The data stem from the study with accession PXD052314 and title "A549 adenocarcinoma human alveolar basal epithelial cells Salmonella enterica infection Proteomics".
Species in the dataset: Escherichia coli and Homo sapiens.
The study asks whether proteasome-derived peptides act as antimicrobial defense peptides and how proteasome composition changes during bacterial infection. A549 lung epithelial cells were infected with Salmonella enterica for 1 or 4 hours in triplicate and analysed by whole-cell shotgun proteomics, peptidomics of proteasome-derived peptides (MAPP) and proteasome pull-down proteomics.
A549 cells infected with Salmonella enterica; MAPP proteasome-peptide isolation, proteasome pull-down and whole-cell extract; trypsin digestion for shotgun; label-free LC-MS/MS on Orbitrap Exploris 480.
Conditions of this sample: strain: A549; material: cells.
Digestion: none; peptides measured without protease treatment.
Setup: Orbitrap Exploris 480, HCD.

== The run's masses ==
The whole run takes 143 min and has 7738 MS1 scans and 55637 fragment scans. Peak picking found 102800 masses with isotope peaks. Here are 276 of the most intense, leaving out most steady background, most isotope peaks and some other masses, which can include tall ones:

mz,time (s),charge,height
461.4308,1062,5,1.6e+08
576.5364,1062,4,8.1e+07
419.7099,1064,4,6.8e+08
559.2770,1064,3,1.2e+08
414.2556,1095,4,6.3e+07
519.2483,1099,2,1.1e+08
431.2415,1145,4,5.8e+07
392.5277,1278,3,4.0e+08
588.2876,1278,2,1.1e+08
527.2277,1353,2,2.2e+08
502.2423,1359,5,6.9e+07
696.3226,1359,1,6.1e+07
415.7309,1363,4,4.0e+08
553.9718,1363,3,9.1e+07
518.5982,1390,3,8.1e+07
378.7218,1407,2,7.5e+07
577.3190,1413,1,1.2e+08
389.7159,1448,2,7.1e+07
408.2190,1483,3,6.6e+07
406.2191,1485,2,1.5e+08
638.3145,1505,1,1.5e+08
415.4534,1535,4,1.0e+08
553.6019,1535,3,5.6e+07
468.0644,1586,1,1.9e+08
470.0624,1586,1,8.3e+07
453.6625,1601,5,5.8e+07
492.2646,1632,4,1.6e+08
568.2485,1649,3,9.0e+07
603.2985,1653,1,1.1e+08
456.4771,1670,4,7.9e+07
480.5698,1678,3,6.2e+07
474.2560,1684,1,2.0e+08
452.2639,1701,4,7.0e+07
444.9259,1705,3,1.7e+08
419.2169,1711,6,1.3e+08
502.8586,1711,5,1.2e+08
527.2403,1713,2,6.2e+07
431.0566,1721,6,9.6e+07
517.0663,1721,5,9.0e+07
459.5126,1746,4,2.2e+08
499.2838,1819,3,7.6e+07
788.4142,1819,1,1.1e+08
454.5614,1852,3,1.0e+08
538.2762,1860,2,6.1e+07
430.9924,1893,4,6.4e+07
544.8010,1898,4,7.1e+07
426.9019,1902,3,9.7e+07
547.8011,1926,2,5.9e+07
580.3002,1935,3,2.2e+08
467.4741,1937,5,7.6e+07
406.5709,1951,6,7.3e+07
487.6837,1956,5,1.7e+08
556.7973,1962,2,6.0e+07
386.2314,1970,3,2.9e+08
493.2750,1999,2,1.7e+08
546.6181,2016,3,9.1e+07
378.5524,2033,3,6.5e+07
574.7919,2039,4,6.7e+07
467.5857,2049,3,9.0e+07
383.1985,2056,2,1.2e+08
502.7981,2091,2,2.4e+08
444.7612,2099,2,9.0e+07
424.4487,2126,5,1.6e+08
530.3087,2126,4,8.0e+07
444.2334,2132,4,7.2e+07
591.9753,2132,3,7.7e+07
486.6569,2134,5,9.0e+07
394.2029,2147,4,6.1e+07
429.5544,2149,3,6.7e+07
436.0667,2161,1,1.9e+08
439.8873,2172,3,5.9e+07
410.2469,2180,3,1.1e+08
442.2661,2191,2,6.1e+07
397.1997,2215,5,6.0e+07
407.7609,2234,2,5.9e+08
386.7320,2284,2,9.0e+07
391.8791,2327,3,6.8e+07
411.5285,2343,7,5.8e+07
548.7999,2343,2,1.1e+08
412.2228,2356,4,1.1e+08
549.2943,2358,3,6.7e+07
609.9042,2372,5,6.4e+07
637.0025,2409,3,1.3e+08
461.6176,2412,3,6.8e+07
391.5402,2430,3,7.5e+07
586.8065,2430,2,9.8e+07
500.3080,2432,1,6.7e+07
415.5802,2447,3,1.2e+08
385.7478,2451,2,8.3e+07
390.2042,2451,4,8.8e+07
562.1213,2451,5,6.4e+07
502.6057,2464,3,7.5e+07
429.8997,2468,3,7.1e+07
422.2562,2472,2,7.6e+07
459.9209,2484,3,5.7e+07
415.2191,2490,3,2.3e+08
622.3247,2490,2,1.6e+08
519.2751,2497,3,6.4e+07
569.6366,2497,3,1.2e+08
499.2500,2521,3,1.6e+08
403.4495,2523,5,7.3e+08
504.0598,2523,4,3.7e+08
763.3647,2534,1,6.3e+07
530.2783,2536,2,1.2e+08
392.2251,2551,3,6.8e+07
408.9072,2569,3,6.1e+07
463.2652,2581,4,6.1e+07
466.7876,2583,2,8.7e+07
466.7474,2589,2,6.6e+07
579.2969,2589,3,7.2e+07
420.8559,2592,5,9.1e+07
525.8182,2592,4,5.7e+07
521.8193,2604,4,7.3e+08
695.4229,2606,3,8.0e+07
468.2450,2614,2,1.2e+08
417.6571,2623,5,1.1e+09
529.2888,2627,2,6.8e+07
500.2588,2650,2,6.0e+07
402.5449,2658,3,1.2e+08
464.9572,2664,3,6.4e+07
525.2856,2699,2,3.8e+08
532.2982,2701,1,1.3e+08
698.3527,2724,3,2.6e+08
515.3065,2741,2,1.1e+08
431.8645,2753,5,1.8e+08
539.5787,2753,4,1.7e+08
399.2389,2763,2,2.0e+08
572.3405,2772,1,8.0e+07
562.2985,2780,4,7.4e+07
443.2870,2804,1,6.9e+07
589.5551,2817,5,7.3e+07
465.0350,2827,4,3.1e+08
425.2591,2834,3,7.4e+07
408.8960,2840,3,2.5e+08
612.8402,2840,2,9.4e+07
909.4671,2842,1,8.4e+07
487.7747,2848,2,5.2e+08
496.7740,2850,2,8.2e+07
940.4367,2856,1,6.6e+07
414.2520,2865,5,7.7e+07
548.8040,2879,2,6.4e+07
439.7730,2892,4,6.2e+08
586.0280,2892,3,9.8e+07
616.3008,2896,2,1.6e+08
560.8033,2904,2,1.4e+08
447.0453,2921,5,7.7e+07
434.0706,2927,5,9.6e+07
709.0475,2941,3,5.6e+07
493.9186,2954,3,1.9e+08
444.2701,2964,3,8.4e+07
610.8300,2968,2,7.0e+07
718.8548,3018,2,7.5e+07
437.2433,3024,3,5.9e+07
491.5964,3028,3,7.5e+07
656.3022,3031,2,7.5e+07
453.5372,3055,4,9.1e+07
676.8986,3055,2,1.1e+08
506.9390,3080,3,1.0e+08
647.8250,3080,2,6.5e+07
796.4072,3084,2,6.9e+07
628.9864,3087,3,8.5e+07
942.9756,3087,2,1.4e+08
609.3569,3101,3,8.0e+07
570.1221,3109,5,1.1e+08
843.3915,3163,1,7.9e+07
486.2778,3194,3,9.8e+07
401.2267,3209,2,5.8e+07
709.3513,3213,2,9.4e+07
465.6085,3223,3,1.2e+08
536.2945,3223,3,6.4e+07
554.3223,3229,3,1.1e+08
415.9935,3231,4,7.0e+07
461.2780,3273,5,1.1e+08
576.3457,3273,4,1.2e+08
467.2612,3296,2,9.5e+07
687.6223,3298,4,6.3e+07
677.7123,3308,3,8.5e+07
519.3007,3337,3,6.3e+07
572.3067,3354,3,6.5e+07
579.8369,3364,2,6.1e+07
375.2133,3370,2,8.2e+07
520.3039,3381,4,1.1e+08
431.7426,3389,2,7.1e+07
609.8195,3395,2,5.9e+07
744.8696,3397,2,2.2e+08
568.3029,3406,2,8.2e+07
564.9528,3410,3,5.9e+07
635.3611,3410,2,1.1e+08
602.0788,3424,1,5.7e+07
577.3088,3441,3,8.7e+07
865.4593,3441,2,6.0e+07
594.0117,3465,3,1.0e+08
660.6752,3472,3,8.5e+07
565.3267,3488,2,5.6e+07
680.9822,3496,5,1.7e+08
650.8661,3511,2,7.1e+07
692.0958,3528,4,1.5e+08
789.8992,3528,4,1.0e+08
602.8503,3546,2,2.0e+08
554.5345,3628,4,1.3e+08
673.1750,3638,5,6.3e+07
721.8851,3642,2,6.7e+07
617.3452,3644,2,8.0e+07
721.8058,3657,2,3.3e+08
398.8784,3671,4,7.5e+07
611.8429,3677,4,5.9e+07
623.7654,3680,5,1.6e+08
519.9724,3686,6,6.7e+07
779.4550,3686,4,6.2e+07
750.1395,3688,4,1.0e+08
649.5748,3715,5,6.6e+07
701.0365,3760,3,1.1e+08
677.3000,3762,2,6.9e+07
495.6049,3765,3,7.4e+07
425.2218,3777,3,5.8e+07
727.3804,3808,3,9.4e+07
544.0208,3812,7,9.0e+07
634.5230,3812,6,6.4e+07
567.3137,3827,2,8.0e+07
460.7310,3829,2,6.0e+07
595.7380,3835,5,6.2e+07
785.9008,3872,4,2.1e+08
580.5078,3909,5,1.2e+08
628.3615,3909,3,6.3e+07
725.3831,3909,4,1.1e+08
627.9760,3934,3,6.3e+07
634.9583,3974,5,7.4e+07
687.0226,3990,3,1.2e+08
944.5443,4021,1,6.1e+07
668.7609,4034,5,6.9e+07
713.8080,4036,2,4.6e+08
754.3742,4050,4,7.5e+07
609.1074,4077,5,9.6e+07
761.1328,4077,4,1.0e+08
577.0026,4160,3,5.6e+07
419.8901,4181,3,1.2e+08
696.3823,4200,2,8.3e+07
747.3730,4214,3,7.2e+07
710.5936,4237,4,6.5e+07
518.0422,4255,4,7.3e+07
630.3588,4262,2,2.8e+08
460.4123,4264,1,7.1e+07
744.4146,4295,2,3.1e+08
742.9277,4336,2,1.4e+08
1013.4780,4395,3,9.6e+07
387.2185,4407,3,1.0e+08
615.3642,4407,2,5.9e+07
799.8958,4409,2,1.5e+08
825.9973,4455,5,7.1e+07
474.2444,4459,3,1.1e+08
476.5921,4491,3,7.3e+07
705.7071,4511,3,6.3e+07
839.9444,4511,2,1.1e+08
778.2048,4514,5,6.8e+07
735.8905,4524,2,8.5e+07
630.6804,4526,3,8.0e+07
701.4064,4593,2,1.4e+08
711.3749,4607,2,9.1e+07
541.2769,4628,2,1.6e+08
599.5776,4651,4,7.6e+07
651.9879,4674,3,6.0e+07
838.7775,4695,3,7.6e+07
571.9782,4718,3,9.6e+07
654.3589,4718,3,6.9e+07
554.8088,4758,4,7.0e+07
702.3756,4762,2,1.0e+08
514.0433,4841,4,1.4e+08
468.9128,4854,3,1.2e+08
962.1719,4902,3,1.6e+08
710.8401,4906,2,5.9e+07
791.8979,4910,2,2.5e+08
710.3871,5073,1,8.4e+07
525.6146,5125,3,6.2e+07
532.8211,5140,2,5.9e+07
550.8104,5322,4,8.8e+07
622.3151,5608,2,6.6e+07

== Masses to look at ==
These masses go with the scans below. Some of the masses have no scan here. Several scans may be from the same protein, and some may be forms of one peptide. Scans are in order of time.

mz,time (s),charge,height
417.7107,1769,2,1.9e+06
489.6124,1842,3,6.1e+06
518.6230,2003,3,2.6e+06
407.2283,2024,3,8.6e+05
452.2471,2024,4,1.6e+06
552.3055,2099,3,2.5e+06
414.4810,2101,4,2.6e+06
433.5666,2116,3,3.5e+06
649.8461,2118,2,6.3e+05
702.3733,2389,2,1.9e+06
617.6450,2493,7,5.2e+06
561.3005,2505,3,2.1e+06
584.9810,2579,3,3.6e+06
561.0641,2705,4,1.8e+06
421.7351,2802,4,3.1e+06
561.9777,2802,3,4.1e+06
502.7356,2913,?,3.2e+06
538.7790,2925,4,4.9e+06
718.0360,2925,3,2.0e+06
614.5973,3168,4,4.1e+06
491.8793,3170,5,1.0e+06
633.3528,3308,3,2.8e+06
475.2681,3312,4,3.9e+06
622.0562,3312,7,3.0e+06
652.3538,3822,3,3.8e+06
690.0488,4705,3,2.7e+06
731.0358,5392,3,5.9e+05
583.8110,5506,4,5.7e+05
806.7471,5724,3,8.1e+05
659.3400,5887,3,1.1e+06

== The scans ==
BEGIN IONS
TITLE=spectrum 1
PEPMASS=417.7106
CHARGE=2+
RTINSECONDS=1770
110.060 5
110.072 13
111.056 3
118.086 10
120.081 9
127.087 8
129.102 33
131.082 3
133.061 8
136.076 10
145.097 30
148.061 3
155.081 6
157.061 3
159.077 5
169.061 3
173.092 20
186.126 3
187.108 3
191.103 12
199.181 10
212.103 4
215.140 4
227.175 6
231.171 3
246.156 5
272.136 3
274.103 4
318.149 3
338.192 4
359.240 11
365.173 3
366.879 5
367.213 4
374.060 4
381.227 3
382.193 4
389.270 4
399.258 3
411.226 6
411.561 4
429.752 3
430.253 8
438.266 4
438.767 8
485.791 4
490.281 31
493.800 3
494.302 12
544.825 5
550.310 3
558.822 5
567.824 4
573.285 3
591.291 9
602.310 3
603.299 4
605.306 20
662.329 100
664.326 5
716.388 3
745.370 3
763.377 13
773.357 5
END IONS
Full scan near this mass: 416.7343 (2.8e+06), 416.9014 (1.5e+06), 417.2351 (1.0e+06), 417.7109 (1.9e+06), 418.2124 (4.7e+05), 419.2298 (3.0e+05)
Explained peaks: int TG-CO 131.082, a2 145.097, b2-H2O 155.081, int TG 159.077, b2 173.092, b3-H2O 212.103, y2 246.156, int TGD 274.103, y3 359.240, y7 2+ 382.193, y4 490.281, y5 605.306, y6 662.329, b7 745.370, y7 763.377
Possible peptides: {"ATGDMLRA": "secure"}

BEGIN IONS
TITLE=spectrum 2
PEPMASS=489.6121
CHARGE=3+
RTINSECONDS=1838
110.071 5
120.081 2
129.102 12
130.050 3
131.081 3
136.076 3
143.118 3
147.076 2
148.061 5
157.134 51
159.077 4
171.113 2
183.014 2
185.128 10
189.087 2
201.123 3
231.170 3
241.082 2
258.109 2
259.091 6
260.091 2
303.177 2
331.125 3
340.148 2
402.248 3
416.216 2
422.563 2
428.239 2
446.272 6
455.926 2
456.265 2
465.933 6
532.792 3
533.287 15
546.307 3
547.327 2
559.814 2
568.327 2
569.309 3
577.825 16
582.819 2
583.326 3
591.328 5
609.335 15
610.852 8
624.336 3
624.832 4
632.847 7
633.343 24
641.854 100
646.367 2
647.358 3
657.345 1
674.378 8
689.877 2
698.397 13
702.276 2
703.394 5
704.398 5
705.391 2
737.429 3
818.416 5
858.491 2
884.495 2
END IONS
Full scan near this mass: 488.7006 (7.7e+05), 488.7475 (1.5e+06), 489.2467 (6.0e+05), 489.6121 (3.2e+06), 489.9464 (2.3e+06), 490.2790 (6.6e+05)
Explained peaks: imm. F 120.081, imm. Y 136.076, a2 157.134, b2 185.128, y2-H2O 201.123, y10 3+ 428.239, y4 446.272, y11 3+ 465.933, y9-NH3 2+ 569.309, y9 2+ 577.825, b5 583.326, y5-H2O 591.328, y5 609.335, y10-H2O 2+ 632.847, y10-NH3 2+ 633.343, y10 2+ 641.854, y11-NH3 2+ 689.877, y11 2+ 698.397, y6 737.429, b7 858.491, y7 884.495
Possible peptides: {"AIQNRFKYARVT": "secure"}
Likely interfering peptide: ASDGIMVARG, charge 2, m/z 488.75; its peaks: b2 159.077, y3 303.177, b4 331.125, y4 402.248, y5 533.287, y6 646.367, y7 703.394, y8 818.416

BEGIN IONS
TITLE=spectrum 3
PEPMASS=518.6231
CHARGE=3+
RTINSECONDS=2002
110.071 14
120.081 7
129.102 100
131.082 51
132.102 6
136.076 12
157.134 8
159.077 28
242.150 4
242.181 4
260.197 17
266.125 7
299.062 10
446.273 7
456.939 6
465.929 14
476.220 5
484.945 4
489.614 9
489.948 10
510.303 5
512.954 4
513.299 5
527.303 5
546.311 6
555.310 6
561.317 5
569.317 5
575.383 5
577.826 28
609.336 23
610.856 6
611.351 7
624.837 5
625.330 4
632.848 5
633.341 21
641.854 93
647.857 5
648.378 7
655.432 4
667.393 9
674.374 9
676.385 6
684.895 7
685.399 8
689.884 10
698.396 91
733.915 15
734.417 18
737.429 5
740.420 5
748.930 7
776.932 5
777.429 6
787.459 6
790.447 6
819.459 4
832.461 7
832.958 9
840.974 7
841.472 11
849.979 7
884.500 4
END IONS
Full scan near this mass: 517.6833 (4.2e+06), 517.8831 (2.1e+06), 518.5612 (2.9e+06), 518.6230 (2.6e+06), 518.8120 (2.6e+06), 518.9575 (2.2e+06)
Compared with scan 2, the neutral mass is about 87.03 Da heavier. Shared peaks include that scan's y4, y5, y6, y7, y9 2+, y10 2+ and y11 2+.
Explained peaks: imm. F 120.081, a2 131.082, imm. Y 136.076, b2 159.077, int IQ 242.150, y4 446.273, y12 3+ 489.614, y12 3+ isotope 489.948, int NRFK 546.311, y9-NH3 2+ 569.317, y9 2+ 577.826, y5 609.336, y10-H2O 2+ 632.848, y10-NH3 2+ 633.341, y10 2+ 641.854, y11-NH3 2+ 689.884, y11 2+ 698.396, y12 2+ 733.915, y12 2+ isotope 734.417, y6 737.429, p 2+ 777.429, y7 884.500
Possible peptides: {"SAIQNRFKYARVT": "secure"}

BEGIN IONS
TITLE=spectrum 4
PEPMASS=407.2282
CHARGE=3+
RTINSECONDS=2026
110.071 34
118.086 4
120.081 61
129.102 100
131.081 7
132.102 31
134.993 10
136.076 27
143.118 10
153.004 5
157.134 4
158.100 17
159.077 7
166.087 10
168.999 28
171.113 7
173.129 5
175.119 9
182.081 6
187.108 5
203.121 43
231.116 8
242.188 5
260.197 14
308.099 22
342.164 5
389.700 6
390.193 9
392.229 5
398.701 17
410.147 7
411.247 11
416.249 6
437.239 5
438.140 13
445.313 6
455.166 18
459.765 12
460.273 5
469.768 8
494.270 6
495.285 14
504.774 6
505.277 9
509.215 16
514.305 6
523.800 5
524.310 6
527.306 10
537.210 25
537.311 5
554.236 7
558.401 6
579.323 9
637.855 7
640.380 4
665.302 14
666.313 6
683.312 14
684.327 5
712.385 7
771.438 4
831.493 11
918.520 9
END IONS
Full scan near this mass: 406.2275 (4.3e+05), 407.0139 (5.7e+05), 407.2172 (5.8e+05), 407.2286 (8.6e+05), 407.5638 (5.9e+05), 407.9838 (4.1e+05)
Explained peaks: y1 132.102, a2 203.121, b2 231.116, y2-H2O 242.188, y2 260.197, y8 2+ 416.249, y4 445.313, y9 2+ 459.765, y10 2+ 495.285, y5 558.401, y8 831.493, y9 918.520
Possible peptides: {"MVASGSELGKKL": "secure"}

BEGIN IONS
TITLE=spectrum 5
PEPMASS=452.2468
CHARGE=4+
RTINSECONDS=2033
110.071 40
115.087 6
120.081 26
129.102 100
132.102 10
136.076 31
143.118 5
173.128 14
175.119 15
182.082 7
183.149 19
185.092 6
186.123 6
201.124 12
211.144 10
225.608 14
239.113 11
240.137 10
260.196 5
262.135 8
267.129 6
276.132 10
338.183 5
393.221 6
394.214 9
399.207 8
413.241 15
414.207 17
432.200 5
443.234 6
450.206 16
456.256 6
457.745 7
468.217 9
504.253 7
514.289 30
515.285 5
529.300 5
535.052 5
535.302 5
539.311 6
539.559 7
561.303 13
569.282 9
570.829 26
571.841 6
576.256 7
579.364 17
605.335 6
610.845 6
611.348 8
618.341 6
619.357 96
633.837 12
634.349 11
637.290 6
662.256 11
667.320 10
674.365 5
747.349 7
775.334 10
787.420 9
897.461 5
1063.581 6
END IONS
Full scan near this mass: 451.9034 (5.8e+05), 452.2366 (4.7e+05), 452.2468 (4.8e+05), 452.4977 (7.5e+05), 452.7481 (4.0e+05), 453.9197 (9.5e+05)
Explained peaks: imm. H 110.071, imm. Y 136.076, y1 175.119, int PL-CO 183.149, int PL 211.144, b4-H2O 2+ 225.608, b2 239.113, b5-H2O 2+ 276.132, y5 2+ 393.221, y9 3+ 413.241, b4-H2O 450.206, y6 2+ 457.745, b4 468.217, y7 2+ 514.289, y8 2+ 570.829, y9-NH3 2+ 610.845, y9-NH3 2+ isotope 611.348, y9 2+ 619.357, y6-NH3 897.461
Possible peptides: {"HTQTTPLIEYYRKR": "secure"}

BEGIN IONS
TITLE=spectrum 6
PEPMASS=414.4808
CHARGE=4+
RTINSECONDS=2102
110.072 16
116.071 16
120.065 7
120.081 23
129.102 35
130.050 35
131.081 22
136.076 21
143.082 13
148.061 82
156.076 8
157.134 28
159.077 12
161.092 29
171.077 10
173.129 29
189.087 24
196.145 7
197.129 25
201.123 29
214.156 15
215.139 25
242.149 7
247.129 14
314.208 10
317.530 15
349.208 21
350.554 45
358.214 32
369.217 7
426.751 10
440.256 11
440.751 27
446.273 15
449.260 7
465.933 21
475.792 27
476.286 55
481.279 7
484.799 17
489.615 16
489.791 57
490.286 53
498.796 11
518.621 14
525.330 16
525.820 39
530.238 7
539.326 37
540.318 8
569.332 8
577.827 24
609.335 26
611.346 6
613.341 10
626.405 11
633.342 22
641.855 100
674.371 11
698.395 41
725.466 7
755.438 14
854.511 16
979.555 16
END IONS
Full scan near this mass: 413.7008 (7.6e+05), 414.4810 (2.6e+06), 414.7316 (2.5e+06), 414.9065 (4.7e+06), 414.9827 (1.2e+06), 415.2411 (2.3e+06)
Against scan 3, the neutral mass is about 101.05 Da heavier. Recurring here: that scan's y4, y5, y9 2+, y10 2+, y11 2+ and y12 3+.
Explained peaks: y1 120.065, imm. F 120.081, imm. Y 136.076, a2 161.092, b2-H2O 171.077, b2 189.087, y2-H2O 201.123, y6 2+ 369.217, y4 446.273, y11 3+ 465.933, y12 3+ 489.615, y13 3+ 518.621, y9 2+ 577.827, y5 609.335, y10-NH3 2+ 633.342, y10 2+ 641.855, y11 2+ 698.395
Possible peptides: {"TSAIQNRFKYARVT": "secure"}

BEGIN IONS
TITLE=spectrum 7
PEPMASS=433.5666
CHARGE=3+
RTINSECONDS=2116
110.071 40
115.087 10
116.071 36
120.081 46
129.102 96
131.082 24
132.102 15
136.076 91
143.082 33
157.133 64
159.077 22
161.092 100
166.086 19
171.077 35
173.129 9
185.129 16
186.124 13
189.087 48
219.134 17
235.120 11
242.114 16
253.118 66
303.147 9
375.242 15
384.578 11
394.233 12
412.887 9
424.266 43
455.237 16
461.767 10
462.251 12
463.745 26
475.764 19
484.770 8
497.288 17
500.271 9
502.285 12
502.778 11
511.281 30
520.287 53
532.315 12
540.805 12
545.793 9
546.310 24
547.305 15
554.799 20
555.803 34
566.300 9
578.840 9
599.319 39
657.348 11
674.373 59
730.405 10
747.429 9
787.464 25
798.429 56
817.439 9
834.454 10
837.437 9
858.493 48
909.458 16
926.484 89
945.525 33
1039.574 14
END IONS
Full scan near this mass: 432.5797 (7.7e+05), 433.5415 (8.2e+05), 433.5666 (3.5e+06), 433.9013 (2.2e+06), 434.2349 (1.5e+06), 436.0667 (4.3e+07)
Compared with scan 6, the neutral mass is about 356.22 Da lighter. Recurring here: scan 6's b2. Moved by the same mass, divided by the ion's charge: that scan's y5 to 253.118 (y2 here), y10 2+ to 463.745 (y7 2+ here), y11 2+ to 520.287 (y8 2+ here).
Explained peaks: imm. F 120.081, int SA-CO 131.082, imm. Y 136.076, int AI-CO 157.133, int SA 159.077, a2 161.092, b2-H2O 171.077, int AI 185.129, b2 189.087, b3-H2O 242.114, y2 253.118, y7-NH3 2+ 455.237, y7 2+ 463.745, y8 2+ 520.287, y9 2+ 555.803, y10 2+ 599.319, y6 798.429, y7-NH3 909.458, y7 926.484, y8 1039.574
Possible peptides: {"TSAIQNRFKYA": "secure"}

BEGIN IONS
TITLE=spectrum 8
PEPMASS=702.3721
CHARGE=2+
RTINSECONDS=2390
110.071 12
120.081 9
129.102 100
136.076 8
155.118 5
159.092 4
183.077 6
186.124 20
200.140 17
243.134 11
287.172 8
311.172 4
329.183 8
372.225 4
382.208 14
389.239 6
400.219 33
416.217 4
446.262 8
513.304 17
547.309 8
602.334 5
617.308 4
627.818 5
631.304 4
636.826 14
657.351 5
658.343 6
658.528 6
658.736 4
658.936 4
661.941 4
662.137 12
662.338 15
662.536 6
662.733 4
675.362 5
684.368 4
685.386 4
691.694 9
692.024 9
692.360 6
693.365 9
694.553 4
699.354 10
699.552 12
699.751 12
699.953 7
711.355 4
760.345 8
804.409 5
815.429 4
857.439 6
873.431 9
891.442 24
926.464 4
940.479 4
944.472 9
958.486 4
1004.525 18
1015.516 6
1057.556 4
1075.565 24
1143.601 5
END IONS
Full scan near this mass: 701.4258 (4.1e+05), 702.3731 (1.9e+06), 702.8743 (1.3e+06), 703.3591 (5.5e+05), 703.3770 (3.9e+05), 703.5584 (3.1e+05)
Explained peaks: b2-H2O 183.077, int GK 186.124, int AK 200.140, y2-H2O 243.134, int TGK 287.172, b3-H2O 311.172, b3 329.183, a4 372.225, b4-H2O 382.208, y3 389.239, b4 400.219, int TGKE 416.217, y4 446.262, b5 513.304, y5 547.309, y11 2+ 602.334, b12-H2O 2+ 627.818, b12 2+ 636.826, y6-H2O 657.351, y6-NH3 658.343, y6 675.362, p-H2O 2+ 693.365, y7 804.409, b8 857.439, y8-H2O 873.431, y8 891.442, b9-H2O 940.479, b9 958.486, y9 1004.525, b10 1015.516, y10-H2O 1057.556, y10 1075.565, b11 1143.601
Possible peptides: {"[Acetyl]-SAKAISEQTGKEL": "secure"}

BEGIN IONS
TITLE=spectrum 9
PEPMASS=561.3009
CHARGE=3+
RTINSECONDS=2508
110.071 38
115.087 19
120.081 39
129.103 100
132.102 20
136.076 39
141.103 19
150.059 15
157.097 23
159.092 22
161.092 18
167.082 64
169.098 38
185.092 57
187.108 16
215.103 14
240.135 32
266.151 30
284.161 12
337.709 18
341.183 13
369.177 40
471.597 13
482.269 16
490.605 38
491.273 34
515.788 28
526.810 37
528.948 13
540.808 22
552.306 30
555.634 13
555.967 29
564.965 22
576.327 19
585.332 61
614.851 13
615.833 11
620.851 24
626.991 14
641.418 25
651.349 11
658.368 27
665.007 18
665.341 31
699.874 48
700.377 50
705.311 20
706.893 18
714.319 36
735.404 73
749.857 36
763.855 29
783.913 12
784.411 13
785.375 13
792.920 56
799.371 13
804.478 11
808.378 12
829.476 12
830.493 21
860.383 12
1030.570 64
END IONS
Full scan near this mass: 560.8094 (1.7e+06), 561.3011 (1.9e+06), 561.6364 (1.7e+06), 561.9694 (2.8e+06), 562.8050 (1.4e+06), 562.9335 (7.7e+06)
Explained peaks: imm. Y 136.076, a2 157.097, b2-H2O 167.082, b2 185.092, int PAA 240.135, b3-H2O 266.151, b3 284.161, int PAAE 369.177, y9 2+ 515.788, p-NH3 3+ 555.634, y11 2+ 615.833, y6 641.418, y12 2+ 651.349, y13 2+ 699.874, y13 2+ isotope 700.377, y15-H2O 2+ 783.913, y15-NH3 2+ 784.411, y15 2+ 792.920, y7 804.478, y9 1030.570
Possible peptides: {"PSVPAAEPEYPKGIRA": "secure"}

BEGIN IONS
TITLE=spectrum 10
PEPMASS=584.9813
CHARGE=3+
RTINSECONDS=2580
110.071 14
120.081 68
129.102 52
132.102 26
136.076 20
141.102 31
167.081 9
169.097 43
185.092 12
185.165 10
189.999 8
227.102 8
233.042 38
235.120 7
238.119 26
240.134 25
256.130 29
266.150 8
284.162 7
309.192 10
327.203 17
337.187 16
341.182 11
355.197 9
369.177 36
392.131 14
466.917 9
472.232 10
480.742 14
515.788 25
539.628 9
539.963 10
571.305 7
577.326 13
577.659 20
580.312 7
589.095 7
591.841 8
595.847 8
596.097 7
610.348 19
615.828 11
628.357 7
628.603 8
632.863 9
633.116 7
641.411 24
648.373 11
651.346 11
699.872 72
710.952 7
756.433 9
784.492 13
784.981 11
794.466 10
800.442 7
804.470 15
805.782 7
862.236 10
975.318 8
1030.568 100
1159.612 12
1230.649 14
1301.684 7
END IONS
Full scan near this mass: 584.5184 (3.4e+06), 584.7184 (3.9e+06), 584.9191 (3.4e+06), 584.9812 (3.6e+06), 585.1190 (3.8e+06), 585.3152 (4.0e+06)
Relative to scan 9, this peptide measures about 71.04 Da heavier. The peaks in common include that scan's y6, y7, y9, y9 2+, y11 2+, y12 2+ and y13 2+. Moved by the same mass: that scan's b2 to 256.130 (b3 here), b3 to 355.197 (b4 here).
Explained peaks: imm. Y 136.076, a2 141.102, int PS-H2O 167.081, b2 169.097, int PS 185.092, int EP 227.102, b3-H2O 238.119, int PAA 240.134, b3 256.130, int PSV-H2O 266.150, int PSV 284.162, a4 327.203, b4-H2O 337.187, b4 355.197, int PAAE 369.177, y9 2+ 515.788, y10-H2O 2+ 571.305, y10 2+ 580.312, y11 2+ 615.828, y6 641.411, y12 2+ 651.346, y13 2+ 699.872, y7 804.470, y9 1030.568, y10 1159.612, y11 1230.649, y12 1301.684
Possible peptides: {"APSVPAAEPEYPKGIRA": "secure"}

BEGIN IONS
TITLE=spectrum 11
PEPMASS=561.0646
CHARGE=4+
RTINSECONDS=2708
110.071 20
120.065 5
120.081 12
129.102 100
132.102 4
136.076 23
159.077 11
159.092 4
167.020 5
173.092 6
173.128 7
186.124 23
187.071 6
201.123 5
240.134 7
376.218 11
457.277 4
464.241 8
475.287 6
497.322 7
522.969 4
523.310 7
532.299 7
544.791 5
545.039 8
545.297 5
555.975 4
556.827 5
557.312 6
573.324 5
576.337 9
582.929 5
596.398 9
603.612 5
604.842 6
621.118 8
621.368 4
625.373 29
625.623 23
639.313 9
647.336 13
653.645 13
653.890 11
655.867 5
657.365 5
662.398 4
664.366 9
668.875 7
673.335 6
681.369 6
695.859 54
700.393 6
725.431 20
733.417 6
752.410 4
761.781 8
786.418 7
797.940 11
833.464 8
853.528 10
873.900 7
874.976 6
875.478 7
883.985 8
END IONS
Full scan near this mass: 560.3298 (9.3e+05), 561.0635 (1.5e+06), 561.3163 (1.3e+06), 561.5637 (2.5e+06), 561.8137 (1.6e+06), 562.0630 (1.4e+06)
Explained peaks: y1 120.065, imm. W 159.092, y2-H2O 173.092, y4 376.218, y5-H2O 457.277, y5 475.287, b14 3+ 532.299, b15 3+ 555.975, y6 576.337, y13-NH3 2+ 655.867, y13 2+ 664.366, b6 673.335, b13 2+ 733.417, b7 786.418, b14 2+ 797.940, b15 2+ 833.464, b16-H2O 2+ 874.976, b16-NH3 2+ 875.478, b16 2+ 883.985
Possible peptides: {"DGVKSWLKPRLGQEATVGKAT": "secure"}

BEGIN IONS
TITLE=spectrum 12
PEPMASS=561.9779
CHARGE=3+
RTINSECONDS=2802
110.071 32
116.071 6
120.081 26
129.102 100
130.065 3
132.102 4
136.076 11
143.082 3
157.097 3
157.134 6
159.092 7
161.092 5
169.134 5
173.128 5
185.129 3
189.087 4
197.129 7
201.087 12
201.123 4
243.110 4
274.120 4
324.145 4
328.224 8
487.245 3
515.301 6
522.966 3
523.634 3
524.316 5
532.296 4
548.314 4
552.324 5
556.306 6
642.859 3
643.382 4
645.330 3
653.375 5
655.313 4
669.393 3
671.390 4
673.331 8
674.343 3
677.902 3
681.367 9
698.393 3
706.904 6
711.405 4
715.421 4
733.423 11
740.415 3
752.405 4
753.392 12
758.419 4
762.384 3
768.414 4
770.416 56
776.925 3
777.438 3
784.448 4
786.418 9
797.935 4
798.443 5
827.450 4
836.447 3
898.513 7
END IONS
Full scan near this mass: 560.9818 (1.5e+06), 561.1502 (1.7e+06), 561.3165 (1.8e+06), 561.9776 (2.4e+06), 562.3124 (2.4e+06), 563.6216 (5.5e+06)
Compared with scan 11, this peptide measures about 557.32 Da lighter. The peaks in common include that scan's b6, b7, b13 2+ and b14 2+.
Explained peaks: imm. W 159.092, y2-H2O 201.087, b5 487.245, int KSWL 515.301, y14 3+ 523.634, int PRLGQ 552.324, p-NH3 3+ 556.306, y11 2+ 642.859, b6-H2O 655.313, b12 2+ 669.393, b6 673.331, int PRLGQE 681.367, y12-NH3 2+ 698.393, y12 2+ 706.904, b13 2+ 733.423, y7-H2O 752.405, y7-NH3 753.392, a7 758.419, b7-H2O 768.414, y7 770.416, b7 786.418, b14 2+ 797.935, b14 2+ isotope 798.443, y8 898.513
Possible peptides: {"DGVKSWLKPRLGQEA": "secure"}

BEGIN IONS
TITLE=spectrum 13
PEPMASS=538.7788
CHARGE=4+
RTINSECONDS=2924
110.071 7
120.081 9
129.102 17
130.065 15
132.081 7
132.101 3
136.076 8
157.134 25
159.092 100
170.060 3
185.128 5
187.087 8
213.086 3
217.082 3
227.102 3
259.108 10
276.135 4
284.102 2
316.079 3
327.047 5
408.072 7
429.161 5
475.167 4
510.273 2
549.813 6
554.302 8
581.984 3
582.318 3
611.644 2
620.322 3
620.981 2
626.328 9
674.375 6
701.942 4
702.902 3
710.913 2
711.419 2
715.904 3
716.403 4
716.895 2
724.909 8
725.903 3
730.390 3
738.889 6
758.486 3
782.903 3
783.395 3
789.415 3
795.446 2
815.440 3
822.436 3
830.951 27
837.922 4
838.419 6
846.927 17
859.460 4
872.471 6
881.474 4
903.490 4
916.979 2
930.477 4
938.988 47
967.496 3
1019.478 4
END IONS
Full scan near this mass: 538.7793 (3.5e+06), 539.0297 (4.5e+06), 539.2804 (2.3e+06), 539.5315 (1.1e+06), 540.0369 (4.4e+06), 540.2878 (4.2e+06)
Explained peaks: imm. F 120.081, imm. Y 136.076, a2 157.134, imm. W 159.092, b2 185.128, int PD 213.086, int DT 217.082, y2 276.135, int PDTD 429.161, int FKYA 510.273, b14 3+ 554.302, b16 3+ 626.328, b12-H2O 2+ 715.904, b12-NH3 2+ 716.403, b12 2+ 724.909, b14-NH3 2+ 822.436, b14 2+ 830.951, b15-H2O 2+ 872.471, b15 2+ 881.474, b16-NH3 2+ 930.477, b16 2+ 938.988
Possible peptides: {"AIQNRFKYARVTPDTDWA": "probable"}

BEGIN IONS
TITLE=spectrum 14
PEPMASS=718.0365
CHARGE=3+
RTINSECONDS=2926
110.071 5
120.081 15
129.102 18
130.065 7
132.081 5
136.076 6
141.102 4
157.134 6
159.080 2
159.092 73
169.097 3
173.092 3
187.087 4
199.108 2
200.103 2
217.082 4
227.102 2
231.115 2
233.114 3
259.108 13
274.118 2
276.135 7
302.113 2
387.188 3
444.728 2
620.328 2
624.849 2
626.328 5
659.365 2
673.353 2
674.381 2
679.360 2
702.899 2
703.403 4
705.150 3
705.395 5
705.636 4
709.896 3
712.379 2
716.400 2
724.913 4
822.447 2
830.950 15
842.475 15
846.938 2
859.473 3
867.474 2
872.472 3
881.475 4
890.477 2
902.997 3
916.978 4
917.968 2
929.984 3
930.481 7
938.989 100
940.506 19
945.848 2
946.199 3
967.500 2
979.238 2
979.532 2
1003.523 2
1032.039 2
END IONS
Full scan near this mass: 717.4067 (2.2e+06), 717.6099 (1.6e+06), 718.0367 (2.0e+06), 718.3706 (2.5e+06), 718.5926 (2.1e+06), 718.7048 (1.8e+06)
The same neutral mass as scan 13, at another charge and at about the same time. Recurring here: scan 13's b12 2+, b14 2+, b15 2+, b16 2+ and y2.
Explained peaks: imm. F 120.081, imm. Y 136.076, a2 157.134, imm. W 159.092, int TP 199.108, int DT 217.082, int DW-CO 274.118, y2 276.135, int DW 302.113, b10 2+ 624.849, b11 2+ 674.381, b12-NH3 2+ 716.400, b12 2+ 724.913, b14-NH3 2+ 822.447, b14 2+ 830.950, b15-H2O 2+ 872.472, b15 2+ 881.475, b16-H2O 2+ 929.984, b16-NH3 2+ 930.481, b16 2+ 938.989, b17 2+ 1032.039
Possible peptides: {"AIQNRFKYARVTPDTDWA": "probable"}

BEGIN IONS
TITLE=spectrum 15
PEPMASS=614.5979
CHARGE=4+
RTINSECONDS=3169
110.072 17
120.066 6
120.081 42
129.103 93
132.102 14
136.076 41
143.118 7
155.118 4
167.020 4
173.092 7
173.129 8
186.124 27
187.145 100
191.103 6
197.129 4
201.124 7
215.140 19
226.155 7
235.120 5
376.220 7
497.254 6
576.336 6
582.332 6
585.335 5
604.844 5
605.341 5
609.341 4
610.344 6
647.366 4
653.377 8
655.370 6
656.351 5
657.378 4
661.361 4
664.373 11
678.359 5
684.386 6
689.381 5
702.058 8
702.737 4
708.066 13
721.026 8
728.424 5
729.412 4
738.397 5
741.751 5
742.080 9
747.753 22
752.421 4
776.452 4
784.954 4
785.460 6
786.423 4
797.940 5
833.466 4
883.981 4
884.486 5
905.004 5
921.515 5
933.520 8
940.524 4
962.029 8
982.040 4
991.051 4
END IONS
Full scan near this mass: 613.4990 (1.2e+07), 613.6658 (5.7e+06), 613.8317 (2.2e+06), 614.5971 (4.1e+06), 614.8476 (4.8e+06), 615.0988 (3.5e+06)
Relative to scan 11, the neutral mass is about 214.13 Da heavier. The peaks in common include scan 11's y1, y4, y6 and y13 2+. Shifted by that mass, divided by the ion's charge: scan 11's b14 2+ to 905.004 (b16 2+ here), b15 2+ to 940.524 (b17 2+ here), b16 2+ to 991.051 (b18 2+ here).
Explained peaks: y1 120.066, y2-H2O 173.092, a2 187.145, y2 191.103, b2-H2O 197.129, b2 215.140, y4 376.220, y6 576.336, b11-NH3 2+ 604.844, b11-NH3 2+ isotope 605.341, p-NH3 4+ 610.344, y7 647.366, y13-H2O 2+ 655.370, y18 3+ 657.378, y13 2+ 664.373, y14 2+ 728.424, y21 3+ 747.753, b14 2+ 776.452, y15 2+ 784.954, y15 2+ isotope 785.460, b16 2+ 905.004, y17 2+ 921.515, b17 2+ 940.524, b18-H2O 2+ 982.040, b18 2+ 991.051
Possible peptides: {"TLDGVKSWLKPRLGQEATVGKAT": "secure"}

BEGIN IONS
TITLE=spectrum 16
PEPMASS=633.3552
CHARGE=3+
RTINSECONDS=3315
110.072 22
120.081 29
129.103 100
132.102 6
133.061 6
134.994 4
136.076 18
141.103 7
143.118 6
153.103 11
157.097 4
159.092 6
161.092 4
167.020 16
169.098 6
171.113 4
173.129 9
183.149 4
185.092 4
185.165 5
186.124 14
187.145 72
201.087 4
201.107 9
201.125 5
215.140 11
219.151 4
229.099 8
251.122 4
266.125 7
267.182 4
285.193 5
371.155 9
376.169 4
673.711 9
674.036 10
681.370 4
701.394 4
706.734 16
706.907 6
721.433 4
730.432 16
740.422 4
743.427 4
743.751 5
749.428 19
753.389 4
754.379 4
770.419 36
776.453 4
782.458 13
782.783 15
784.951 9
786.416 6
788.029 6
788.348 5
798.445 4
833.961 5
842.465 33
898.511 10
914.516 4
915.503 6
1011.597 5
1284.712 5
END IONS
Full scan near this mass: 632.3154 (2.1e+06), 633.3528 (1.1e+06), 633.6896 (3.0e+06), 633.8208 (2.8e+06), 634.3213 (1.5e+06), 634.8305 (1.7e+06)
Relative to scan 12, this peptide measures about 214.13 Da heavier. The peaks in common include scan 12's y7, y8 and y12 2+. Shifted by that mass, divided by the ion's charge: that scan's b12 2+ to 776.453 (b14 2+ here).
Explained peaks: imm. W 159.092, a2 187.145, y2-H2O 201.087, b2 215.140, int GVK 285.193, int PRLGQE 681.370, y12 2+ 706.907, y7-NH3 753.389, y7 770.419, b14 2+ 776.453, y14 2+ 784.951, y15 2+ 842.465, y8 898.511, y9 1011.597, y11 1284.712
Possible peptides: {"TLDGVKSWLKPRLGQEA": "secure"}

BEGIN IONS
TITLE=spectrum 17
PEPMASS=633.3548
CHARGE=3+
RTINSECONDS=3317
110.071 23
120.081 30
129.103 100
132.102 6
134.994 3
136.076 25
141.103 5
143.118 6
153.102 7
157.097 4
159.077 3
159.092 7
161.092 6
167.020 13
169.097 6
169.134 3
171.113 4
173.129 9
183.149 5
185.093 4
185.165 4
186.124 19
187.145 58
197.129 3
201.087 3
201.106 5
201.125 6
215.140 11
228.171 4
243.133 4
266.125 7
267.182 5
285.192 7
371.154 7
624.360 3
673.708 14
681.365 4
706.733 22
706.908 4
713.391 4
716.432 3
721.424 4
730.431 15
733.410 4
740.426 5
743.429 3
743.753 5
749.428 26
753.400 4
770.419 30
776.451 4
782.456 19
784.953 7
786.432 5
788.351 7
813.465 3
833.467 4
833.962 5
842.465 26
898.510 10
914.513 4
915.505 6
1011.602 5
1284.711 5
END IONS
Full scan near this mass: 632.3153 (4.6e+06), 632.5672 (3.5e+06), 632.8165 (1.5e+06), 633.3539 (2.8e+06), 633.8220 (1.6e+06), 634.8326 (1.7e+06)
The same precursor as scan 16 and at about the same time. Recurring here: that scan's b14 2+, y7, y8, y9, y11, y12 2+, y14 2+ and y15 2+.
Explained peaks: imm. W 159.092, a2 187.145, b2-H2O 197.129, y2-H2O 201.087, b2 215.140, int GVK 285.192, y12 2+ 706.908, y7 770.419, b14 2+ 776.451, y14 2+ 784.953, y15-H2O 2+ 833.467, y15-H2O 2+ isotope 833.962, y15 2+ 842.465, y8 898.510, y9 1011.602, y11 1284.711
Possible peptides: {"TLDGVKSWLKPRLGQEA": "secure"}

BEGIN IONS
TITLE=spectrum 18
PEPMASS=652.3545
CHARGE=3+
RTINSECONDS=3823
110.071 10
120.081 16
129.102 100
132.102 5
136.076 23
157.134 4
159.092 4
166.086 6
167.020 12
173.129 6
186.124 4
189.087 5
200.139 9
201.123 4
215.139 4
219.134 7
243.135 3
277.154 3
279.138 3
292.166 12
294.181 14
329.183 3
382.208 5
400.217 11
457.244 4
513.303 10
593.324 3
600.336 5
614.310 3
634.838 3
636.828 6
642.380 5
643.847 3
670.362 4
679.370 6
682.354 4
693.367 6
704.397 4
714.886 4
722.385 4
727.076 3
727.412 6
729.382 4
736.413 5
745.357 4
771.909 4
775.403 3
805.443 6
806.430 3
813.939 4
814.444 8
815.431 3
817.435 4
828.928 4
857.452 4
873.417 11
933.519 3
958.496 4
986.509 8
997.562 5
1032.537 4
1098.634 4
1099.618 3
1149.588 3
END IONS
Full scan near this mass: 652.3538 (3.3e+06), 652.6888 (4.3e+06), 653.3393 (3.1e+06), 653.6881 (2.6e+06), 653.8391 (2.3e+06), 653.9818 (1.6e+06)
Compared with scan 8, the neutral mass is about 551.31 Da heavier. Recurring here: scan 8's b3, b4, b5, b8, b9 and b12 2+. Moved by the same mass: that scan's y4 to 997.562 (y8 here), y5 to 1098.634 (y9 here).
Explained peaks: imm. F 120.081, imm. Y 136.076, y1 166.086, y2-NH3 277.154, y2 294.181, b3 329.183, b4-H2O 382.208, b4 400.217, y3 457.244, b5 513.303, b6 600.336, b12 2+ 636.828, b13 2+ 693.367, b7 729.382, y14-NH3 2+ 805.443, y14 2+ 813.939, y14 2+ isotope 814.444, b8 857.452, b9 958.496, y8 997.562, y9 1098.634
Possible peptides: {"[Acetyl]-SAKAISEQTGKELLYKF": "secure"}

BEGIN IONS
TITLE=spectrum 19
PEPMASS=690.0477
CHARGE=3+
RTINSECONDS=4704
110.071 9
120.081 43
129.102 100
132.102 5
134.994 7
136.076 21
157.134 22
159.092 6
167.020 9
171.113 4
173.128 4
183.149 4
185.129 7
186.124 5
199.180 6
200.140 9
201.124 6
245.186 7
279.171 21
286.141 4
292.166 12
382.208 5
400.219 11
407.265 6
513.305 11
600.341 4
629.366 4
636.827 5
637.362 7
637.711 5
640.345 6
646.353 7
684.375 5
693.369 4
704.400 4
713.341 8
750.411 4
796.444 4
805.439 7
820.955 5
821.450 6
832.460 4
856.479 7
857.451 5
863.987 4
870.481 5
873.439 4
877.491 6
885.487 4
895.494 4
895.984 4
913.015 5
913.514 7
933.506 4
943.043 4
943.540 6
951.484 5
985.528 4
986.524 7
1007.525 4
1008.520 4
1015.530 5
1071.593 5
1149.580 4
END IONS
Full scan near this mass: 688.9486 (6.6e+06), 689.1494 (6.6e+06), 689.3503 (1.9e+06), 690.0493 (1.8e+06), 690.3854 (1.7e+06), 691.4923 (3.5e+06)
Relative to scan 18, the neutral mass is about 113.08 Da heavier. Recurring here: that scan's b4, b5, b6, b8, b12 2+ and b13 2+. Shifted by that mass, divided by the ion's charge: that scan's y1 to 279.171 (y2 here), y2 to 407.265 (y3 here), y14 2+ to 870.481 (y15 2+ here).
Explained peaks: imm. F 120.081, y1 132.102, imm. Y 136.076, y2 279.171, b4-H2O 382.208, b4 400.219, y3 407.265, b5 513.305, b6 600.341, b12 2+ 636.827, p-NH3 3+ 684.375, b13 2+ 693.369, b8 857.451, y15 2+ 870.481, b16 2+ 895.494
Possible peptides: {"[Acetyl]-SAKAISEQTGKELLYKFI": "secure"}

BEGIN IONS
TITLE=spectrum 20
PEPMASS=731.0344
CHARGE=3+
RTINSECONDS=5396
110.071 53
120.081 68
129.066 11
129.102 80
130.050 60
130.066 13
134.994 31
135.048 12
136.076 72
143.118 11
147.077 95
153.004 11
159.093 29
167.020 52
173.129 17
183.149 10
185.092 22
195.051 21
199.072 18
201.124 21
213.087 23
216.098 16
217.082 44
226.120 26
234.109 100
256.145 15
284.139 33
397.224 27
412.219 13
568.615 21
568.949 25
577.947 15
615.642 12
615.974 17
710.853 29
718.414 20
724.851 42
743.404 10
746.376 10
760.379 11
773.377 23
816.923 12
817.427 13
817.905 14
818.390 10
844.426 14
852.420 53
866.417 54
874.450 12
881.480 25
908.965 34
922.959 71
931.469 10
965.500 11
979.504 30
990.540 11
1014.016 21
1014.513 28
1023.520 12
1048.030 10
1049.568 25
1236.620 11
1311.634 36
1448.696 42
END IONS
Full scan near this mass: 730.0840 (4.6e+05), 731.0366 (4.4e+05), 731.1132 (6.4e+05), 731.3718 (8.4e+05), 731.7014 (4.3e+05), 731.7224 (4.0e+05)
Explained peaks: imm. H 110.071, y1-H2O 129.066, y1-NH3 130.050, y1 147.077, imm. W 159.093, int LS-CO 173.129, a2 185.092, int LS 201.124, b2 213.087, y2-H2O 216.098, y2-NH3 217.082, y2 234.109, int PW-CO 256.145, int PW 284.139, int PWL 397.224, b12 2+ 724.851, y6 743.404, b13 2+ 773.377, b14 2+ 866.417, b15 2+ 922.959, b16 2+ 979.504, b17-H2O 2+ 1014.016, b17-NH3 2+ 1014.513, b11 1311.634, b12 1448.696
Possible peptides: {"PDTDWARLLQDHPWLLSQ": "secure"}

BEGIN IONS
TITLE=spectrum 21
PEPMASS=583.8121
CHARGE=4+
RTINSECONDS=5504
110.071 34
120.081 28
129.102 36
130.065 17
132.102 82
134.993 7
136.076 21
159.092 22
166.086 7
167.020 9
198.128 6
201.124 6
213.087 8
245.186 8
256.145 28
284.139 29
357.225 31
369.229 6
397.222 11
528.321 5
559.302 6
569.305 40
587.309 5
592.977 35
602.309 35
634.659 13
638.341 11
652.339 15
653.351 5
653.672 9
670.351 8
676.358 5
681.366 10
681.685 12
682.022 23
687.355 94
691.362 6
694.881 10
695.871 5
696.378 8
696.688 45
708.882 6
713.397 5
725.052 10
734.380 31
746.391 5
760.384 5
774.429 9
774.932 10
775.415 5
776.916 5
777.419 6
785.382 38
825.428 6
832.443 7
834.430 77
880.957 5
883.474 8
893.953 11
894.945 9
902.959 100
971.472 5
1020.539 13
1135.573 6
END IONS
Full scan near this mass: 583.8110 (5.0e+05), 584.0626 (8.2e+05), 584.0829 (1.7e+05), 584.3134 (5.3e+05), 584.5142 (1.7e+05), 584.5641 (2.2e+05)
Explained peaks: imm. H 110.071, b2-NH3 2+ 120.081, y1 132.102, imm. W 159.092, int VT 201.124, int PD 213.087, y2 245.186, int PW-CO 256.145, int PW 284.139, b3 357.225, int PWL 397.222, y4 528.321, y9-NH3 2+ 559.302, b5 569.305, b15 3+ 602.309, b16 3+ 634.659, b6-H2O 652.339, b6 670.351, b17 3+ 696.688, b18 3+ 734.380, y12 2+ 774.429, y12 2+ isotope 774.932, b13 2+ 776.916, b13 2+ isotope 777.419, b7 785.382, b14-H2O 2+ 825.428, b14 2+ 834.430, b15-H2O 2+ 893.953, b15 2+ 902.959
Possible peptides: {"RVTPDTDWARLLQDHPWLL": "secure"}

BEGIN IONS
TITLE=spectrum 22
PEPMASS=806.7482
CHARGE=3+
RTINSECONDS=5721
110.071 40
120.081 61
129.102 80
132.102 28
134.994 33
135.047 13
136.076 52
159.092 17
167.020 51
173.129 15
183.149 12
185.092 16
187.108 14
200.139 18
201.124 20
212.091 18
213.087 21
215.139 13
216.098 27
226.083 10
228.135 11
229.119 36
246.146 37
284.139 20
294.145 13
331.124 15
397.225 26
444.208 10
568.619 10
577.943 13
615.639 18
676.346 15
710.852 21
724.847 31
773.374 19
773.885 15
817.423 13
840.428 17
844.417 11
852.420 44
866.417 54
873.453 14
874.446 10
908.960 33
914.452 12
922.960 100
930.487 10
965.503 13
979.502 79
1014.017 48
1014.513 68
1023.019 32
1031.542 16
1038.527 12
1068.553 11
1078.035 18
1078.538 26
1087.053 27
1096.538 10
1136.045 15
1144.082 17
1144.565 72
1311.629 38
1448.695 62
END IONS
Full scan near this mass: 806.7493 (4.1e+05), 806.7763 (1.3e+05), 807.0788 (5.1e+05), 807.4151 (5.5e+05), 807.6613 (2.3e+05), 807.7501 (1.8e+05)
Relative to scan 20, the neutral mass is about 227.14 Da heavier. Recurring here: that scan's b2, b11, b12, b12 2+, b13 2+, b14 2+, b15 2+ and b16 2+.
Explained peaks: imm. H 110.071, y1 132.102, imm. W 159.092, int LS-CO 173.129, a2 185.092, int LS 201.124, b2 213.087, int SQ 216.098, y2-H2O 228.135, y2-NH3 229.119, y2 246.146, int PW 284.139, int PWL 397.225, y4-NH3 444.208, b12 2+ 724.847, b13 2+ 773.374, b14 2+ 866.417, b15-NH3 2+ 914.452, b15 2+ 922.960, b16 2+ 979.502, b17-H2O 2+ 1014.017, b17-NH3 2+ 1014.513, b17 2+ 1023.019, b9 1068.553, b18-H2O 2+ 1078.035, b18-NH3 2+ 1078.538, b18 2+ 1087.053, b11 1311.629, b12 1448.695
Possible peptides: {"PDTDWARLLQDHPWLLSQNL": "secure"}

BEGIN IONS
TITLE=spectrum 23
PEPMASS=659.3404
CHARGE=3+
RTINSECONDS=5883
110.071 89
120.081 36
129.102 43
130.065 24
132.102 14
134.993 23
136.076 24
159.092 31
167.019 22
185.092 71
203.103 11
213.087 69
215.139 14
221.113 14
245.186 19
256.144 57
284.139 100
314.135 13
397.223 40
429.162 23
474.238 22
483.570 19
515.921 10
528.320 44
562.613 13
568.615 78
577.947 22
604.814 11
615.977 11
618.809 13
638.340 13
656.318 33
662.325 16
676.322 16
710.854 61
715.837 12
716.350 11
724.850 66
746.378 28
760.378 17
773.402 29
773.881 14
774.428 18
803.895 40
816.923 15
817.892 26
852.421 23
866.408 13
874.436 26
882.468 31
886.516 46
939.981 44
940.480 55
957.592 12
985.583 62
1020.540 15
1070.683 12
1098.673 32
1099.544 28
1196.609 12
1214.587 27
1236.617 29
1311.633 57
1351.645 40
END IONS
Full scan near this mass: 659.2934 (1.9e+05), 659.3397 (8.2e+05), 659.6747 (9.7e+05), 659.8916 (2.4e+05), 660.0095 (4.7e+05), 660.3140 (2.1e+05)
Relative to scan 20, this peptide measures about 215.08 Da lighter. The peaks in common include scan 20's b2, b11, b12 2+ and b14 2+. Moved by the same mass: that scan's y6 to 528.320 (y4 here).
Explained peaks: imm. H 110.071, y1 132.102, imm. W 159.092, a2 185.092, b2 213.087, y2 245.186, b3 314.135, int PWL 397.223, b4 429.162, y4 528.320, b11 2+ 656.318, b12 2+ 724.850, y12 2+ 774.428, b14 2+ 866.408, y14 2+ 882.468, y15 2+ 939.981, y15 2+ isotope 940.480, b10 1196.609, b11 1311.633
Possible peptides: {"PDTDWARLLQDHPWLL": "secure"}

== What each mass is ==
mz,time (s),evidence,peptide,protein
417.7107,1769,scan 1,ATGDMLRA,AK2
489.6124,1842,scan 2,AIQNRFKYARVT,ACLY
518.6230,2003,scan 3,SAIQNRFKYARVT,ACLY
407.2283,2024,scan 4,MVASGSELGKKL,AK2
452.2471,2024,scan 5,HTQTTPLIEYYRKR,AK2
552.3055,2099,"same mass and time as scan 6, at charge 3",TSAIQNRFKYARVT,ACLY
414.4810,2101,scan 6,TSAIQNRFKYARVT,ACLY
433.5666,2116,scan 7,TSAIQNRFKYA,ACLY
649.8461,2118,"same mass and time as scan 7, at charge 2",TSAIQNRFKYA,ACLY
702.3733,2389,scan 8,[Acetyl]-SAKAISEQTGKEL,ACLY
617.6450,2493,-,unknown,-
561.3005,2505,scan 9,PSVPAAEPEYPKGIRA,AK2
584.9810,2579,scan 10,APSVPAAEPEYPKGIRA,AK2
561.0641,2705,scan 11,DGVKSWLKPRLGQEATVGKAT,ACLY
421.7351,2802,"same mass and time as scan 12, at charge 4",DGVKSWLKPRLGQEA,ACLY
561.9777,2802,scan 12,DGVKSWLKPRLGQEA,ACLY
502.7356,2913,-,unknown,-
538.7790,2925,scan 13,AIQNRFKYARVTPDTDWA,ACLY
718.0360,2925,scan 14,AIQNRFKYARVTPDTDWA,ACLY
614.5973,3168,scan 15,TLDGVKSWLKPRLGQEATVGKAT,ACLY
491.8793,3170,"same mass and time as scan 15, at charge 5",TLDGVKSWLKPRLGQEATVGKAT,ACLY
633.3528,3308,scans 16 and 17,TLDGVKSWLKPRLGQEA,ACLY
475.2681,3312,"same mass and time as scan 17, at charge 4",TLDGVKSWLKPRLGQEA,ACLY
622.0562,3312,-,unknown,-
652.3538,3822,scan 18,[Acetyl]-SAKAISEQTGKELLYKF,ACLY
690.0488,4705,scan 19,[Acetyl]-SAKAISEQTGKELLYKFI,ACLY
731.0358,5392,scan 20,PDTDWARLLQDHPWLLSQ,ACLY
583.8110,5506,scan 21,RVTPDTDWARLLQDHPWLL,ACLY
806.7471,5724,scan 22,PDTDWARLLQDHPWLLSQNL,ACLY
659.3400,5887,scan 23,PDTDWARLLQDHPWLL,ACLY

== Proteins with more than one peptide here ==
- Scans 1, 4, 5, 9 and 10: 5 peptides of Adenylate kinase 2, mitochondrial (AK2, P54819). These scans cover residues 2-18, 45-64 and 191-204 of its 239 residues.
- Scans 2, 3, 6, 7, 8, 11, 12, 13, 14, 15, 16, 17, 18, 19, 20, 21, 22 and 23: 16 peptides of ATP-citrate synthase (ACLY, P53396). These scans cover residues 2-19, 22-55 and 77-99 of its 1101 residues.